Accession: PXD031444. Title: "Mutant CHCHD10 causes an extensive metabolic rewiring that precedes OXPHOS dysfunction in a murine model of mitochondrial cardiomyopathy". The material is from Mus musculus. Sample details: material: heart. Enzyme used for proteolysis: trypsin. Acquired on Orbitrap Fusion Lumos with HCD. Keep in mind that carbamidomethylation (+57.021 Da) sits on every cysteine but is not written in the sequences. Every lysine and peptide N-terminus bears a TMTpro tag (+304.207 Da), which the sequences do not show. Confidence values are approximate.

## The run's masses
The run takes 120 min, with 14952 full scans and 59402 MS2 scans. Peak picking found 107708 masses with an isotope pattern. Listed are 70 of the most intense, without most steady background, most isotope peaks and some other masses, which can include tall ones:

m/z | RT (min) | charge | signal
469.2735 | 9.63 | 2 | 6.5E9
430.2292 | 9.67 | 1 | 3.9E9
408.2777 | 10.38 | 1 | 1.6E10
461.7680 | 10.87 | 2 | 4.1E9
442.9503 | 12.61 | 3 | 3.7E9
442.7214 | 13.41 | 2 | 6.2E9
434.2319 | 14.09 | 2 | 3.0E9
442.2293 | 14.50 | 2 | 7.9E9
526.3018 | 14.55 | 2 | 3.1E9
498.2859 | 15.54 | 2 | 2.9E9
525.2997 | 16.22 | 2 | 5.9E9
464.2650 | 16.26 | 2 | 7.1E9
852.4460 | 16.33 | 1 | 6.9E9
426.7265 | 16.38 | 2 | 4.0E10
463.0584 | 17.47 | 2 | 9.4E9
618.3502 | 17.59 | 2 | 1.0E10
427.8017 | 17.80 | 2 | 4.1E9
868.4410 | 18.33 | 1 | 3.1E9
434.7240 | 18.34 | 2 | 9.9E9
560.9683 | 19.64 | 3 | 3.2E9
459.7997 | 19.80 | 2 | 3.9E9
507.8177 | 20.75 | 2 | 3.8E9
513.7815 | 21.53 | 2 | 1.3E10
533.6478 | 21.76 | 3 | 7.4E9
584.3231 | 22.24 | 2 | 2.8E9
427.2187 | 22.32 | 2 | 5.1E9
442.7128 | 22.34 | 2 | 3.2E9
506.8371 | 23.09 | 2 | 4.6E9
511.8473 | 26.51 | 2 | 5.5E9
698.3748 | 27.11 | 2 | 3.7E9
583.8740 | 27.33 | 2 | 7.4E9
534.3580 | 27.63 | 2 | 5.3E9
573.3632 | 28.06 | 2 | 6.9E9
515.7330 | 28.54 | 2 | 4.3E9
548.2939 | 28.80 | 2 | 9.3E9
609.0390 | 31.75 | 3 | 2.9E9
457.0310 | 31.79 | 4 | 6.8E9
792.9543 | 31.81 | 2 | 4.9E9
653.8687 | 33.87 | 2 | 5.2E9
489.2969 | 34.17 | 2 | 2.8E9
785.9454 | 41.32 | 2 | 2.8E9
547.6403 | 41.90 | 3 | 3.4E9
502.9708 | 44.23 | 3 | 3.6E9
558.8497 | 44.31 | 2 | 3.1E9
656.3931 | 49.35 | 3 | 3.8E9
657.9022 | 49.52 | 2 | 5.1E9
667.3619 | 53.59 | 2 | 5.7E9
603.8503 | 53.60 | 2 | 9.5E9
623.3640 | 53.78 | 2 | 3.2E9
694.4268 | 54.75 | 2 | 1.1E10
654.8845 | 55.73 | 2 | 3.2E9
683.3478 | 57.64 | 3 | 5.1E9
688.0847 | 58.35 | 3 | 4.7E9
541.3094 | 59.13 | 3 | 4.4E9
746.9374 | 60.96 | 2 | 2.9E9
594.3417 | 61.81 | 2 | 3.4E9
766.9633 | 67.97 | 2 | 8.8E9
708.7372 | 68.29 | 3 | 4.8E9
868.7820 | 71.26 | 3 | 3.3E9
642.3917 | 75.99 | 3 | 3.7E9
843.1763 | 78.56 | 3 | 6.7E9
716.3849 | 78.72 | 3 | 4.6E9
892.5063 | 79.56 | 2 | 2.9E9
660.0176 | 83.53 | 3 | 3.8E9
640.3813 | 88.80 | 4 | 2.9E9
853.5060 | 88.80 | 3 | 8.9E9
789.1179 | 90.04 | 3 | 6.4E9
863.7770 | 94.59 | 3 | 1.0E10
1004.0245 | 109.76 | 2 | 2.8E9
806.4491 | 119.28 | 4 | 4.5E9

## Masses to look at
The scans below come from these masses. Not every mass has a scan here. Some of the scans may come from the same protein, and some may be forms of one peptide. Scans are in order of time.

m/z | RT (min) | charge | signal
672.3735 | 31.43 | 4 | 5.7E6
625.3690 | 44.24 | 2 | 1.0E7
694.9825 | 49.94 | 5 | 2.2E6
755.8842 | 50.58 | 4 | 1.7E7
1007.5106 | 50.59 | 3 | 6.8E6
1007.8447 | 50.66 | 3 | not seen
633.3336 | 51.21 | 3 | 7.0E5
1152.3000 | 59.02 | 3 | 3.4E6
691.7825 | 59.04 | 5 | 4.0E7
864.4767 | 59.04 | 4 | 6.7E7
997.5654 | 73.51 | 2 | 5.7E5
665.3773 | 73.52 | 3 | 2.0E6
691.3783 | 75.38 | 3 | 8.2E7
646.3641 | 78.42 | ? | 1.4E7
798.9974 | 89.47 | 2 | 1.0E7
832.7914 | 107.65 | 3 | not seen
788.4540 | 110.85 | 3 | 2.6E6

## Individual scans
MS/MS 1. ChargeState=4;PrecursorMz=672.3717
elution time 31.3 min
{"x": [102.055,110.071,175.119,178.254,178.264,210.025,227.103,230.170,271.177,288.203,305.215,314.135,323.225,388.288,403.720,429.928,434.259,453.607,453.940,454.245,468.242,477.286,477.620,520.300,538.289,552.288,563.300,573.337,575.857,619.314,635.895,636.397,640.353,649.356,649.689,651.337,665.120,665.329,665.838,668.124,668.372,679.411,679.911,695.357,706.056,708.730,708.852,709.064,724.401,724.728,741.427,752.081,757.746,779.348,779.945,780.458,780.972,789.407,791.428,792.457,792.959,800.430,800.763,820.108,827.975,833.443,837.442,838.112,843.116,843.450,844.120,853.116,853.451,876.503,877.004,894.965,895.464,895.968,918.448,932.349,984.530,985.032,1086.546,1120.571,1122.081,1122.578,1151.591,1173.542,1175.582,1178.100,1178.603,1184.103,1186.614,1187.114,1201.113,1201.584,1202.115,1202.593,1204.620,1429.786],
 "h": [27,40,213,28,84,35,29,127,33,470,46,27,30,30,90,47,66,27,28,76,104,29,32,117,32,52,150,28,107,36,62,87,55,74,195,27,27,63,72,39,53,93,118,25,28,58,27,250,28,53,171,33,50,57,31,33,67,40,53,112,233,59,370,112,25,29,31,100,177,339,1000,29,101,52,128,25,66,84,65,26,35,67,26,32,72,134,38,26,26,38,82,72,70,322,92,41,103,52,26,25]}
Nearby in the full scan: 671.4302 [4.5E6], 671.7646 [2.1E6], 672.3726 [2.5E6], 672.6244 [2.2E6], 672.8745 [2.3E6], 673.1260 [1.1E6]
Best hit: EESREPAPESPKPAGVEIR, near certain
Marked peaks:
- 102.055: immonium E
- 175.119: y1
- 271.177: y2-17
- 288.203: y2
- 305.215: intact tag
- 314.135: internal PES
- 403.720: b4^2+
- 434.259: b1
- 468.242: b5^2+
- 552.288: b7^2+
- 563.300: b2
- 573.337: y5
- 635.895: y9^2+
- 636.397: y9^2+ 13C
- 649.356: b12^3+
- 665.329: b9^2+
- 679.411: y10^2+
- 679.911: y10^2+ 13C
- 708.730: y17^3+
- 708.852: b10^2+
- 741.427: y7
- 789.407: b4-17
- 792.457: y12^2+
- 800.430: b17^3+
- 827.975: y13^2+
- 876.503: y14^2+
- 918.448: b5-17
- 1086.546: b7-17

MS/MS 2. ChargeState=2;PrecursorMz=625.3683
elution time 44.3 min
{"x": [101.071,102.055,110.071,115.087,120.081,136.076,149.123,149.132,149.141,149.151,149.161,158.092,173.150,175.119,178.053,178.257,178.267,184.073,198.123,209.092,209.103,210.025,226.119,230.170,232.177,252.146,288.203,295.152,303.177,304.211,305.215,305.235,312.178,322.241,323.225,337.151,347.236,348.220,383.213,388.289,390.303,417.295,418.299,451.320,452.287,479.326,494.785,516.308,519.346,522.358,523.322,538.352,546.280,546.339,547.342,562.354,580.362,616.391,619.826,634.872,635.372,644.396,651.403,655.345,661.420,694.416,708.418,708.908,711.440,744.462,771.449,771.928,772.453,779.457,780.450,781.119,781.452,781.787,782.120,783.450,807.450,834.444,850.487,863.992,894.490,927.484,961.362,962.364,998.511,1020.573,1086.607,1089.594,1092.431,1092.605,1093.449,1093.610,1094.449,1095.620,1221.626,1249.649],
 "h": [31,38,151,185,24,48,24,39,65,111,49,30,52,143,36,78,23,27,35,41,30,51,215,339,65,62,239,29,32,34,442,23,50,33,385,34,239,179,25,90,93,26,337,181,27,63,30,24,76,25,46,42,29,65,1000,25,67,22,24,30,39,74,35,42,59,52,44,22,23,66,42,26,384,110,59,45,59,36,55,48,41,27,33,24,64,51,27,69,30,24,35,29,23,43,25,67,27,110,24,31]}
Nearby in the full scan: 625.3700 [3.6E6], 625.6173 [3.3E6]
Best hit: unknown

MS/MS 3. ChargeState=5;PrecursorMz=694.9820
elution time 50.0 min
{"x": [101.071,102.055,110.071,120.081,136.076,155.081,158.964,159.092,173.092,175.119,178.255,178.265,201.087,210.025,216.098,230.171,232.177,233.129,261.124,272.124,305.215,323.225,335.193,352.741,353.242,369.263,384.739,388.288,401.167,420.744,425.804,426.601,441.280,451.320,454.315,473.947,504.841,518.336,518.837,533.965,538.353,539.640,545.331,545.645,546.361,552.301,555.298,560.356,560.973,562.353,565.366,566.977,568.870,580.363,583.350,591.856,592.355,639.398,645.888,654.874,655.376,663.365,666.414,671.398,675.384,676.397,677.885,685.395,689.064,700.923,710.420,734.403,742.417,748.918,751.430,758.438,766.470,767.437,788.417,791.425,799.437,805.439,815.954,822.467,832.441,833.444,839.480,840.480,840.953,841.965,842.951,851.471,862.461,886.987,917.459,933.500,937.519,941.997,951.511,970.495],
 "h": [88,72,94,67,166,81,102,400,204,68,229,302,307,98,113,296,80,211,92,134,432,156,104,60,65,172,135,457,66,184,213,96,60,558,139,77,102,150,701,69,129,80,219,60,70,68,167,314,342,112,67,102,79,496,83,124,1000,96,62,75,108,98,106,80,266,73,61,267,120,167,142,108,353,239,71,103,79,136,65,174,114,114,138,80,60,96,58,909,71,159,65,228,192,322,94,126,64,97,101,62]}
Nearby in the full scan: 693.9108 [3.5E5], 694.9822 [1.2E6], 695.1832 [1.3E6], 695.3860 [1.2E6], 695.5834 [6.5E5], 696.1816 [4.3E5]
Best hit: KLGEM(+15.99)WNNTAADDKQPYEK, near certain
Marked peaks:
- 101.071: immonium Q
- 102.055: immonium E
- 136.076: immonium Y
- 155.081: internal TA-18
- 159.092: immonium W
- 173.092: internal TA
- 216.098: internal NT
- 233.129: internal PY-28
- 261.124: internal PY
- 305.215: intact tag
- 369.263: b1^2+
- 420.744: y4^2+
- 425.804: b2^2+
- 451.320: y1
- 454.315: b3^2+
- 518.837: b4^2+
- 562.353: y2-18
- 580.363: y2
- 583.350: b5-18^2+
- 592.355: b5^2+
- 663.365: internal DDK
- 676.397: internal DKQ
- 685.395: b6^2+
- 700.923: y6^2+
- 734.403: internal ADDK
- 742.417: b7^2+
- 758.438: y7^2+
- 791.425: internal DDKQ
- 799.437: b8^2+
- 815.954: y8^2+
- 822.467: y4-18
- 840.480: y4
- 840.953: b9-18^2+
- 842.951: y9-17^2+
- 851.471: y9^2+
- 886.987: y10^2+
- 937.519: y11^2+
- 951.511: y5-17

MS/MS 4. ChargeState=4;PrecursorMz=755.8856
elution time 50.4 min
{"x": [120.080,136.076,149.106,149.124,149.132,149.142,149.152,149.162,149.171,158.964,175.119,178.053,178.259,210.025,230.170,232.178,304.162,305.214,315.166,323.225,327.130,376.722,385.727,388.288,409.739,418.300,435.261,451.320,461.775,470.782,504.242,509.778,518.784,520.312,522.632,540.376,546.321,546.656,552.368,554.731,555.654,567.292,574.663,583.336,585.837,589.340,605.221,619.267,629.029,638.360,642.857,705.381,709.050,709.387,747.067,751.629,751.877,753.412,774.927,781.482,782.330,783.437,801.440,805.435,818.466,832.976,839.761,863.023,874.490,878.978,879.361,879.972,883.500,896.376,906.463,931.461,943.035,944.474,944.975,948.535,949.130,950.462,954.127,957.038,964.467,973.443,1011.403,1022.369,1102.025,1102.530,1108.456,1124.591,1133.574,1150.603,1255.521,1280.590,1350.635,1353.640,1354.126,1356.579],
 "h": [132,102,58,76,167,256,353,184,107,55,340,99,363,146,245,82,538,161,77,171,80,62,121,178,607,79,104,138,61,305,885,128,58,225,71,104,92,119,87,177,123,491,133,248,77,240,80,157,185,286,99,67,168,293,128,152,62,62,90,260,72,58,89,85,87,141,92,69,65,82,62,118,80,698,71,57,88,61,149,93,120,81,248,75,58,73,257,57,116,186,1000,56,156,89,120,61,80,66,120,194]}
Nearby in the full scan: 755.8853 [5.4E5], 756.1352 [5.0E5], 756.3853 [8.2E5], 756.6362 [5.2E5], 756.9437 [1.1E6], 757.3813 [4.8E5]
Best hit: IREDAEDKVTFPDNYDAEER, near certain
Marked peaks:
- 120.080: immonium F
- 136.076: immonium Y
- 175.119: y1
- 304.162: y2
- 305.214: intact tag
- 327.130: internal PDN
- 409.739: b4^2+
- 418.300: b1
- 504.242: y4
- 509.778: b6^2+
- 522.632: b8^3+
- 554.731: y9^2+
- 555.654: b9^3+
- 567.292: b7^2+
- 589.340: b10^3+
- 605.221: internal PDNYD
- 619.267: y5
- 638.360: b11^3+
- 709.050: b13^3+
- 709.387: b13^3+ 13C
- 747.067: b14^3+
- 751.629: precursor-17^4+
- 751.877: precursor-17^4+ 13C
- 774.927: b8-17^2+
- 782.330: y6
- 783.437: b8^2+
- 801.440: b4-17
- 818.466: b4
- 832.976: b9^2+
- 839.761: b16^3+
- 874.490: b10-18^2+
- 883.500: b10^2+
- 896.376: y7
- 906.463: b18^3+
- 944.474: y13^2+
- 948.535: b11-17^2+
- 957.038: b11^2+
- 1011.403: y8
- 1102.025: y16^2+
- 1102.530: y16^2+ 13C
- 1108.456: y9
- 1133.574: b7
- 1255.521: y10
- 1356.579: y11

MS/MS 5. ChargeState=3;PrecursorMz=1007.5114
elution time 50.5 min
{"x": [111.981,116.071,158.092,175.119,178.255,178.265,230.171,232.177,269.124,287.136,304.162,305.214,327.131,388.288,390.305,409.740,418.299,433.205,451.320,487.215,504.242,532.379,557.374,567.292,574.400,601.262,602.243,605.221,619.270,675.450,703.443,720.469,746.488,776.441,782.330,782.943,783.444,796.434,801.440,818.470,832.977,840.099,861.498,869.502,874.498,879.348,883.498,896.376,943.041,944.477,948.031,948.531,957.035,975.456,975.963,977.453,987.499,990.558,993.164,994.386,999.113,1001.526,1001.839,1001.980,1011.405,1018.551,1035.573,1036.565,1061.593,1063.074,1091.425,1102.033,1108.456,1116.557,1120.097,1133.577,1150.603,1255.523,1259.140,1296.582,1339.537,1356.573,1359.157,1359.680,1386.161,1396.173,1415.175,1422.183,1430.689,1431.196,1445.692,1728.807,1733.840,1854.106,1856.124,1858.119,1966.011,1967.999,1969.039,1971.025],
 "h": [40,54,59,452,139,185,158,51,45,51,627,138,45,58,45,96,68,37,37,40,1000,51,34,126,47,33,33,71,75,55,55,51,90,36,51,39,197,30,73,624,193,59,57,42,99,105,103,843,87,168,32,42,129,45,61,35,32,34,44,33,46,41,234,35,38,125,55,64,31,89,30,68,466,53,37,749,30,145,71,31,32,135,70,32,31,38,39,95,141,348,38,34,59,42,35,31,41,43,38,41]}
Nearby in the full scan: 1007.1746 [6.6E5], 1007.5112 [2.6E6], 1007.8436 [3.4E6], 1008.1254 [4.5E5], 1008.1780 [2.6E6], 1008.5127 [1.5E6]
Same neutral mass as scan 4, in a different charge state and at about the same time. Recurring here: that scan's y6, y7, y8, y9, y10, y11, y13^2+ and y16^2+.
Best hit: IREDAEDKVTFPDNYDAEER, near certain
Marked peaks:
- 158.092: y1-17
- 175.119: y1
- 287.136: y2-17
- 304.162: y2
- 305.214: intact tag
- 327.131: internal PDN
- 390.305: a1
- 409.740: b4^2+
- 418.299: b1
- 433.205: y3
- 487.215: y4-17
- 504.242: y4
- 532.379: internal KV
- 557.374: b2-17
- 567.292: b7^2+
- 574.400: b2
- 601.262: y5-18
- 602.243: y5-17
- 605.221: internal PDNYD
- 619.270: y5
- 675.450: a3
- 703.443: b3
- 782.330: y6
- 783.444: b8^2+
- 801.440: b4-17
- 818.470: b4
- 832.977: b9^2+
- 874.498: b10-18^2+
- 879.348: y7-17
- 883.498: b10^2+
- 896.376: y7
- 944.477: y13^2+
- 948.031: b11-18^2+
- 948.531: b11-17^2+
- 957.035: b11^2+
- 990.558: a6
- 1001.526: b6-17
- 1001.839: precursor-17^3+
- 1001.980: y14^2+
- 1011.405: y8
- 1018.551: b6
- 1063.074: b13^2+
- 1091.425: y9-17
- 1102.033: y16^2+
- 1108.456: y9
- 1116.557: b7-17
- 1120.097: b14^2+
- 1133.577: b7
- 1255.523: y10
- 1259.140: b16^2+
- 1339.537: y11-17
- 1356.573: y11

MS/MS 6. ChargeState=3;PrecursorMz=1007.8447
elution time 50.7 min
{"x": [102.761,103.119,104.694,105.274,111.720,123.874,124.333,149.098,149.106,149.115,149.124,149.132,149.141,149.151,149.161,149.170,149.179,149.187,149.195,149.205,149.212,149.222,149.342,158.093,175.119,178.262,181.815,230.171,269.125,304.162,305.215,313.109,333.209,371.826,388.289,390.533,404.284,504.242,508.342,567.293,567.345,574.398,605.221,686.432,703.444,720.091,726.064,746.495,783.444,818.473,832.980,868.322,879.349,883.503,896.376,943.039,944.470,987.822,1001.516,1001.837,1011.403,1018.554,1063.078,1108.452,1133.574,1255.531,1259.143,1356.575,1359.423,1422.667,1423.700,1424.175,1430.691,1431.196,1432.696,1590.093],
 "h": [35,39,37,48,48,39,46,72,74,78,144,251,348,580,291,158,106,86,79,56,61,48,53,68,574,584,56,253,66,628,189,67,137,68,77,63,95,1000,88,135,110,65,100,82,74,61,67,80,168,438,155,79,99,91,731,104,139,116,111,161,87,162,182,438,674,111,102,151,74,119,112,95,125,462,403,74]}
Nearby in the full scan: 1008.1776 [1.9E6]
Best hit: IREDAEDKVTFPDNYDAEER isolated at M+1, near certain
Marked peaks:
- 158.093: y1-17
- 175.119: y1
- 304.162: y2
- 305.215: intact tag
- 504.242: y4
- 567.293: b7^2+
- 574.398: b2
- 605.221: internal PDNYD
- 703.444: b3
- 783.444: b8^2+
- 818.473: b4
- 832.980: b9^2+
- 879.349: y7-17
- 883.503: b10^2+
- 896.376: y7
- 944.470: y13^2+
- 1001.516: precursor-18^3+
- 1001.837: precursor-17^3+
- 1011.403: y8
- 1018.554: b6
- 1063.078: b13^2+
- 1108.452: y9
- 1133.574: b7
- 1255.531: y10
- 1259.143: b16^2+
- 1356.575: y11
- 1423.700: b19^2+

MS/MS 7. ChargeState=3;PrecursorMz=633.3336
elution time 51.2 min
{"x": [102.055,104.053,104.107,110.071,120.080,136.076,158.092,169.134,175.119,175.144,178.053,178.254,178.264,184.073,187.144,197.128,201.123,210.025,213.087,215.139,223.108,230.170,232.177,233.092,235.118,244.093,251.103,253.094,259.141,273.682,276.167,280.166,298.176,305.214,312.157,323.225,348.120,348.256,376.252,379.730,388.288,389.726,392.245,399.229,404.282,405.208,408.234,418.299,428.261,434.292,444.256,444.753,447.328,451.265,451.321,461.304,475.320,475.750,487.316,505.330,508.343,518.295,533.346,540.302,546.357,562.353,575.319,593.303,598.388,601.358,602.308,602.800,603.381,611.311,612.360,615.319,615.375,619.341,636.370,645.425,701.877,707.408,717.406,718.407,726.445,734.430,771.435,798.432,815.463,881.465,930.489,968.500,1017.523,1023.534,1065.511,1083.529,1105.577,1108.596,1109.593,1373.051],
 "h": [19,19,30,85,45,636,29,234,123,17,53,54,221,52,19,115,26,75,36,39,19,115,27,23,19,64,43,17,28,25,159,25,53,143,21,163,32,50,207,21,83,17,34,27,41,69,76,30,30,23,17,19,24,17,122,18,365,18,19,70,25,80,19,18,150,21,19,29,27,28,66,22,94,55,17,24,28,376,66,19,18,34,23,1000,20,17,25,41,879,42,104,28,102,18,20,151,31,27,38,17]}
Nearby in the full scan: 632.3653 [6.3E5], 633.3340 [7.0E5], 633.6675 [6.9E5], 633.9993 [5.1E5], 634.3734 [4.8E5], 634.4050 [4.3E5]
Best hit: AVAGDYSDPVTLETR, near certain
Marked peaks:
- 102.055: immonium E
- 136.076: immonium Y
- 158.092: y1-17
- 169.134: internal PV-28
- 175.119: y1
- 187.144: internal TL-28
- 197.128: internal PV
- 201.123: internal VT
- 213.087: internal DP
- 215.139: internal TL
- 223.108: internal YS-28
- 233.092: internal YS-18
- 244.093: internal AGD
- 251.103: internal YS
- 259.141: y2-17
- 276.167: y2
- 280.166: internal PVT-18
- 298.176: internal PVT
- 305.214: intact tag
- 312.157: internal DPV
- 348.256: a1
- 376.252: b1
- 399.229: y7-18^2+
- 405.208: y3
- 408.234: y7^2+
- 447.328: a2
- 475.320: b2
- 518.295: y4
- 540.302: internal PVTLE
- 546.357: b3
- 603.381: b4
- 619.341: y5
- 718.407: b5
- 798.432: y7-17
- 815.463: y7
- 881.465: b6
- 930.489: y8
- 968.500: b7
- 1017.523: y9
- 1065.511: b8-18
- 1083.529: b8

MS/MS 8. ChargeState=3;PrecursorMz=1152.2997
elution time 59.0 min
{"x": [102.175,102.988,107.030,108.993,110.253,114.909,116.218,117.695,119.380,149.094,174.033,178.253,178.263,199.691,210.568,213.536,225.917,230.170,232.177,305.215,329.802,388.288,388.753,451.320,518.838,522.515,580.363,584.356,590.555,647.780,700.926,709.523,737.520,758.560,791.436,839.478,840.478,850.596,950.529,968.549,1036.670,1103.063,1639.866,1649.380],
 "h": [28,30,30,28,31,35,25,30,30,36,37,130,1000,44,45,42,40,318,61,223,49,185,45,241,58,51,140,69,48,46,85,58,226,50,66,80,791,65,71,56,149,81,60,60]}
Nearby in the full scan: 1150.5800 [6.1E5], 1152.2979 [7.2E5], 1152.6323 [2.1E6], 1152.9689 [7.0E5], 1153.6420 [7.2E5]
Relative to scan 3, this peptide measures about 16.00 Da lighter. Recurring here: scan 3's b4^2+, y1, y2, y4 and y6^2+. Moved by the same mass, divided by the ion's charge: that scan's b5^2+ to 584.356, b8^2+ to 791.436.
Best hit: KLGEMWNNTAADDKQPYEK, near certain
Marked peaks:
- 305.215: intact tag
- 451.320: y1
- 518.838: b4^2+
- 580.363: y2
- 584.356: b5^2+
- 700.926: y6^2+
- 709.523: a1
- 737.520: b1
- 791.436: b8^2+
- 840.478: y4
- 850.596: b2
- 950.529: y5-18
- 968.549: y5
- 1036.670: b4

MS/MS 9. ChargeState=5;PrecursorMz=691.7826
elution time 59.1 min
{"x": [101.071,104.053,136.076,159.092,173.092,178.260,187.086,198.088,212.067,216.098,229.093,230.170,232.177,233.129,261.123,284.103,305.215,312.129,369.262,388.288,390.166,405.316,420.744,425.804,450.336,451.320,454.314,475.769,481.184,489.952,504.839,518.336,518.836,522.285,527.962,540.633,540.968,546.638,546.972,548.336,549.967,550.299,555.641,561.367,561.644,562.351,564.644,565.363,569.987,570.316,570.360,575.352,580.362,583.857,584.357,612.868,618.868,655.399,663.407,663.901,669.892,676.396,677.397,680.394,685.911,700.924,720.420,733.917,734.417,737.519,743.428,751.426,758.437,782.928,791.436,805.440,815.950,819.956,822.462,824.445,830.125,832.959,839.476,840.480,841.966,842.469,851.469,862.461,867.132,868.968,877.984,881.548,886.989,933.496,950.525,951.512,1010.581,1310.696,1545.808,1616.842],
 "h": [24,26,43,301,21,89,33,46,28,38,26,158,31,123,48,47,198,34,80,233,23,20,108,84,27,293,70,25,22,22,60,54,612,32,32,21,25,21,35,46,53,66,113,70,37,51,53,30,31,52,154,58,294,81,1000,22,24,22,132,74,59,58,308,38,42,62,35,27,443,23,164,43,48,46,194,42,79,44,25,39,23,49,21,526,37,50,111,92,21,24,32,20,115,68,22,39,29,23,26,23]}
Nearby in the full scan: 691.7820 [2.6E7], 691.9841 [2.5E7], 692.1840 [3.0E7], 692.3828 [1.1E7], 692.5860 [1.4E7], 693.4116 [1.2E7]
Same neutral mass as scan 8, at another charge and at about the same time. The peaks in common include that scan's b1, b4^2+, b5^2+, b8^2+, y1, y2, y4 and y6^2+.
Best hit: KLGEMWNNTAADDKQPYEK, near certain
Marked peaks:
- 101.071: immonium Q
- 104.053: immonium M
- 136.076: immonium Y
- 159.092: immonium W
- 173.092: internal TA
- 198.088: internal NT-18
- 216.098: internal NT
- 229.093: internal NN
- 233.129: internal PY-28
- 261.123: internal PY
- 305.215: intact tag
- 369.262: b1^2+
- 390.166: internal PYE
- 420.744: y4^2+
- 425.804: b2^2+
- 451.320: y1
- 454.314: b3^2+
- 475.769: y5-18^2+
- 518.836: b4^2+
- 548.336: internal DK
- 561.367: internal KQ
- 562.351: y2-18
- 575.352: b5-18^2+
- 580.362: y2
- 584.357: b5^2+
- 676.396: internal DKQ
- 677.397: b6^2+
- 700.924: y6^2+
- 734.417: b7^2+
- 737.519: b1
- 743.428: y3
- 758.437: y7^2+
- 782.928: b8-17^2+
- 791.436: b8^2+
- 815.950: y8^2+
- 822.462: y4-18
- 832.959: b9-18^2+
- 840.480: y4
- 841.966: b9^2+
- 842.469: y9-18^2+
- 851.469: y9^2+
- 868.968: b10-17^2+
- 877.984: y10-18^2+
- 886.989: y10^2+
- 950.525: y5-18
- 951.512: y5-17

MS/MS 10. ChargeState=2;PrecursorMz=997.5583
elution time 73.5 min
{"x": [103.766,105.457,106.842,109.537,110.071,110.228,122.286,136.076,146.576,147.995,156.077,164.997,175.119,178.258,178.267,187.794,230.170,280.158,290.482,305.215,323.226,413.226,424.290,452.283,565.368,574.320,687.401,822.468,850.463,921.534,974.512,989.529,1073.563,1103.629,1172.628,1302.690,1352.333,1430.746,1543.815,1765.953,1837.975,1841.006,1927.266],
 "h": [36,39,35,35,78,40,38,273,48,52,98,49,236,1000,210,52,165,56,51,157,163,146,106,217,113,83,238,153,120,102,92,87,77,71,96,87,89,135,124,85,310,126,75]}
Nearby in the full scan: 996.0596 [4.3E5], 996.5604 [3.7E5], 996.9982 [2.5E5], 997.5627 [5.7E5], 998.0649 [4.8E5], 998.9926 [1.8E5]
Best hit: FIQEVVQSQQAAVSR, very likely
Marked peaks:
- 175.119: y1
- 305.215: intact tag
- 424.290: a1
- 452.283: b1
- 565.368: b2
- 822.468: b4
- 921.534: b5
- 974.512: y9
- 1073.563: y10
- 1172.628: y11

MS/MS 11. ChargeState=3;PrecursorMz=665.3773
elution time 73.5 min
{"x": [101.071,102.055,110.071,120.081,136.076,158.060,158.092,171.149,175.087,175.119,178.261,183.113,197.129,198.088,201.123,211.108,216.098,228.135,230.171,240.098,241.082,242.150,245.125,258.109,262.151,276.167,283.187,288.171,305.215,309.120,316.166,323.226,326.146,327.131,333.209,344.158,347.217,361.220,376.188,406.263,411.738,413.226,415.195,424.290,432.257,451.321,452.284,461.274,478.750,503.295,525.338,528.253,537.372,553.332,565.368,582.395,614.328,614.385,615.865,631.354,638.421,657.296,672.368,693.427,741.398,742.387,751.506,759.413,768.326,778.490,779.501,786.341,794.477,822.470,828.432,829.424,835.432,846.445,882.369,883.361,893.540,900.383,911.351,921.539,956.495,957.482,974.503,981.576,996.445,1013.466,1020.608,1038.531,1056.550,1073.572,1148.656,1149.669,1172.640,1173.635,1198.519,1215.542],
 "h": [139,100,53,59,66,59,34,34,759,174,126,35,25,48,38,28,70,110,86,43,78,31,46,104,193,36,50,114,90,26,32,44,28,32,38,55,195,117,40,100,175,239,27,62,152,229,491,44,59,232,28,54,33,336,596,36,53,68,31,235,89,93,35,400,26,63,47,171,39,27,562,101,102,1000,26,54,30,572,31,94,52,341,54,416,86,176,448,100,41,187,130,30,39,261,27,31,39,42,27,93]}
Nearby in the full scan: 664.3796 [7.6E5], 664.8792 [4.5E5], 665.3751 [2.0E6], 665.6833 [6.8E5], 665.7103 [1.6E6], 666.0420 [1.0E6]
Same neutral mass as scan 10, in a different charge state and at about the same time. The peaks in common include that scan's b1, b2, b4, b5, y1, y9, y10 and y11.
Best hit: FIQEVVQSQQAAVSR, very likely
Marked peaks:
- 101.071: immonium Q
- 102.055: immonium E
- 120.081: immonium F
- 158.092: y1-17
- 175.119: y1
- 198.088: internal QS-18
- 216.098: internal QS
- 228.135: internal VQ
- 240.098: internal QE-18
- 242.150: internal IQ
- 245.125: y2-17
- 258.109: internal QE
- 262.151: y2
- 305.215: intact tag
- 326.146: internal QSQ-18
- 344.158: internal QSQ
- 361.220: y3
- 415.195: internal SQQA
- 424.290: a1
- 432.257: y4
- 452.284: b1
- 478.750: y9-18^2+
- 503.295: y5
- 537.372: a2
- 565.368: b2
- 614.328: y6-17
- 631.354: y6
- 693.427: b3
- 741.398: y7-18
- 742.387: y7-17
- 759.413: y7
- 794.477: a4
- 822.470: b4
- 828.432: y8-18
- 829.424: y8-17
- 846.445: y8
- 893.540: a5
- 921.539: b5
- 956.495: y9-18
- 957.482: y9-17
- 974.503: y9
- 1020.608: b6
- 1056.550: y10-17
- 1073.572: y10
- 1148.656: b7
- 1149.669: b7 13C
- 1172.640: y11
- 1173.635: y11 13C

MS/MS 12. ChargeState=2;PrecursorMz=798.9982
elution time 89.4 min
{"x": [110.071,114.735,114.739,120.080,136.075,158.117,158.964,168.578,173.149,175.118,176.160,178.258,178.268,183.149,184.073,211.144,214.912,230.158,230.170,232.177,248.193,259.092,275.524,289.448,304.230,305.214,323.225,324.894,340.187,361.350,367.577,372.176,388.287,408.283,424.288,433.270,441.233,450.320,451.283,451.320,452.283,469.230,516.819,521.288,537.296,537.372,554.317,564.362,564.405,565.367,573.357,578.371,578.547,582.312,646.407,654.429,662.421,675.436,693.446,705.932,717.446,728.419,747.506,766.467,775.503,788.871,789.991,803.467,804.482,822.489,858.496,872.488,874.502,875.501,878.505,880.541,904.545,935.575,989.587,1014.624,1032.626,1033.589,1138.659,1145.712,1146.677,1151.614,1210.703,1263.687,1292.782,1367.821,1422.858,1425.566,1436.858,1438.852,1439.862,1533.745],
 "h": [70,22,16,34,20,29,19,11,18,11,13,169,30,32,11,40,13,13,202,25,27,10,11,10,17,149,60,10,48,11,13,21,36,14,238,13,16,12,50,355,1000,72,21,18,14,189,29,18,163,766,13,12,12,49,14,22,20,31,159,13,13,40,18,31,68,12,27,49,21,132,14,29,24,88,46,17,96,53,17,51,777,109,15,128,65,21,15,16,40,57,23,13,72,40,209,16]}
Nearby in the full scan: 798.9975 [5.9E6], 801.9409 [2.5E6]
Best hit: FIPLEELK, near certain
Marked peaks:
- 120.080: immonium F
- 183.149: internal IP-28
- 211.144: internal IP
- 259.092: internal EE
- 305.214: intact tag
- 340.187: internal PLE
- 372.176: internal LEE
- 424.288: a1
- 451.320: y1
- 452.283: b1
- 469.230: internal PLEE
- 516.819: y6^2+
- 537.372: a2
- 564.405: y2
- 565.367: b2
- 573.357: y7^2+
- 582.312: internal PLEEL
- 662.421: b3
- 675.436: y3-18
- 693.446: y3
- 747.506: a4
- 775.503: b4
- 789.991: precursor-18^2+
- 804.482: y4-18
- 822.489: y4
- 904.545: b5
- 935.575: y5
- 1014.624: y6-18
- 1032.626: y6
- 1033.589: b6
- 1145.712: y7
- 1146.677: b7

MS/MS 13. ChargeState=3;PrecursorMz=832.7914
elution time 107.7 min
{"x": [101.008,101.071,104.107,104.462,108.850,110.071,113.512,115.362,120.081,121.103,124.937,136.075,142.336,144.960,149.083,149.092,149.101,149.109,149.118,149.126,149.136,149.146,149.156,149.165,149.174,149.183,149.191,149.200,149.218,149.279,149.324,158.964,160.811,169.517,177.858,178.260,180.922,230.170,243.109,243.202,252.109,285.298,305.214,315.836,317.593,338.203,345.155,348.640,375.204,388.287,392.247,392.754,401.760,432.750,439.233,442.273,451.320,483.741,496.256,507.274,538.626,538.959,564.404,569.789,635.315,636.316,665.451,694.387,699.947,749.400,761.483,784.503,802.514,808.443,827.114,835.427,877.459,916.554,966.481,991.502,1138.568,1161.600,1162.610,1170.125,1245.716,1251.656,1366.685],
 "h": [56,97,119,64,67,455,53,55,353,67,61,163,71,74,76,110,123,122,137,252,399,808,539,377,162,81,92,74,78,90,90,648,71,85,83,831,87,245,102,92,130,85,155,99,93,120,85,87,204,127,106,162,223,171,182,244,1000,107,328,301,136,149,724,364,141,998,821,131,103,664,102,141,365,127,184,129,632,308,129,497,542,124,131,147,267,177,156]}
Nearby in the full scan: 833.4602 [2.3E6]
Best hit: SDEIQNFIDTLNHTLK, near certain
Marked peaks:
- 101.071: immonium Q
- 110.071: immonium H
- 120.081: immonium F
- 243.109: internal QN
- 252.109: internal NH
- 305.214: intact tag
- 375.204: internal NFI
- 392.247: b1
- 392.754: y4-18^2+
- 401.760: y4^2+
- 451.320: y1
- 507.274: b2
- 564.404: y2
- 636.316: b3
- 665.451: y3
- 749.400: b4
- 784.503: y4-18
- 802.514: y4
- 827.114: precursor-17^3+
- 877.459: b5
- 916.554: y5
- 991.502: b6
- 1138.568: b7
- 1245.716: y8
- 1251.656: b8
- 1366.685: b9

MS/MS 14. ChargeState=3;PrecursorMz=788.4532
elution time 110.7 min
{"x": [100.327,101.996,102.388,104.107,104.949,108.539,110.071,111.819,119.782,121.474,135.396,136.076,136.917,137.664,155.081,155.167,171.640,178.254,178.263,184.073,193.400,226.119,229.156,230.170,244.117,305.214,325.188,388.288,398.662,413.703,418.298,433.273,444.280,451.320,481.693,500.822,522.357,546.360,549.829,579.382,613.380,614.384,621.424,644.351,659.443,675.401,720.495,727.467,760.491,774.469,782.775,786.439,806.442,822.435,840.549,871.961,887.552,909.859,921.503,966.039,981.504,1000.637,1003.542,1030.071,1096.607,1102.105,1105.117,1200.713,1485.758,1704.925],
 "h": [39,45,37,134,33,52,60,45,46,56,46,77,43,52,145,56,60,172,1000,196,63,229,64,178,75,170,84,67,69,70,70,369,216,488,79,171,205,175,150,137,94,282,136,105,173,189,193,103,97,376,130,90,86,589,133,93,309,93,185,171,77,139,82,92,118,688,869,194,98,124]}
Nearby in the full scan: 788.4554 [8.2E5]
Best hit: unassigned

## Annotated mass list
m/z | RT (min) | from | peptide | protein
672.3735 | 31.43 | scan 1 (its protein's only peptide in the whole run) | EESREPAPESPKPAGVEIR | Dpysl3 (rests on one peptide)
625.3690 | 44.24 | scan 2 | unlabelled | -
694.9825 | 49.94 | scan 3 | KLGEM(+15.99)WNNTAADDKQPYEK | Hmgb1
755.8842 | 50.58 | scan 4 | IREDAEDKVTFPDNYDAEER | Adprhl1
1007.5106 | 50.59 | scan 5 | IREDAEDKVTFPDNYDAEER | Adprhl1
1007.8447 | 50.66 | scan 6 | IREDAEDKVTFPDNYDAEER isolated at M+1 | Adprhl1
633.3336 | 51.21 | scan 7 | AVAGDYSDPVTLETR | Fsd1l
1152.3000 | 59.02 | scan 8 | KLGEMWNNTAADDKQPYEK | Hmgb1
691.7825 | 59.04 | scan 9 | KLGEMWNNTAADDKQPYEK | Hmgb1
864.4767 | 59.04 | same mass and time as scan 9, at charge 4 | KLGEMWNNTAADDKQPYEK | Hmgb1
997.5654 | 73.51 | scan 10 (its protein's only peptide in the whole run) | FIQEVVQSQQAAVSR | Arhgef1 (rests on one peptide)
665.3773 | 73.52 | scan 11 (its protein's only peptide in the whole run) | FIQEVVQSQQAAVSR | Arhgef1 (rests on one peptide)
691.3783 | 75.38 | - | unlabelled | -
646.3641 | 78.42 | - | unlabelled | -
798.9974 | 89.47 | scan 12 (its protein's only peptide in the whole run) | FIPLEELK | Thyn1 (rests on one peptide)
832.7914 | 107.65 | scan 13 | SDEIQNFIDTLNHTLK | Fsd1l
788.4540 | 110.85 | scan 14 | unlabelled | -

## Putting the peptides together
- Scans 7 and 13: 2 peptides of FSD1-like protein (Fsd1l, Q8BYN5). These scans cover residues 19-34 and 252-266 of its 507 residues.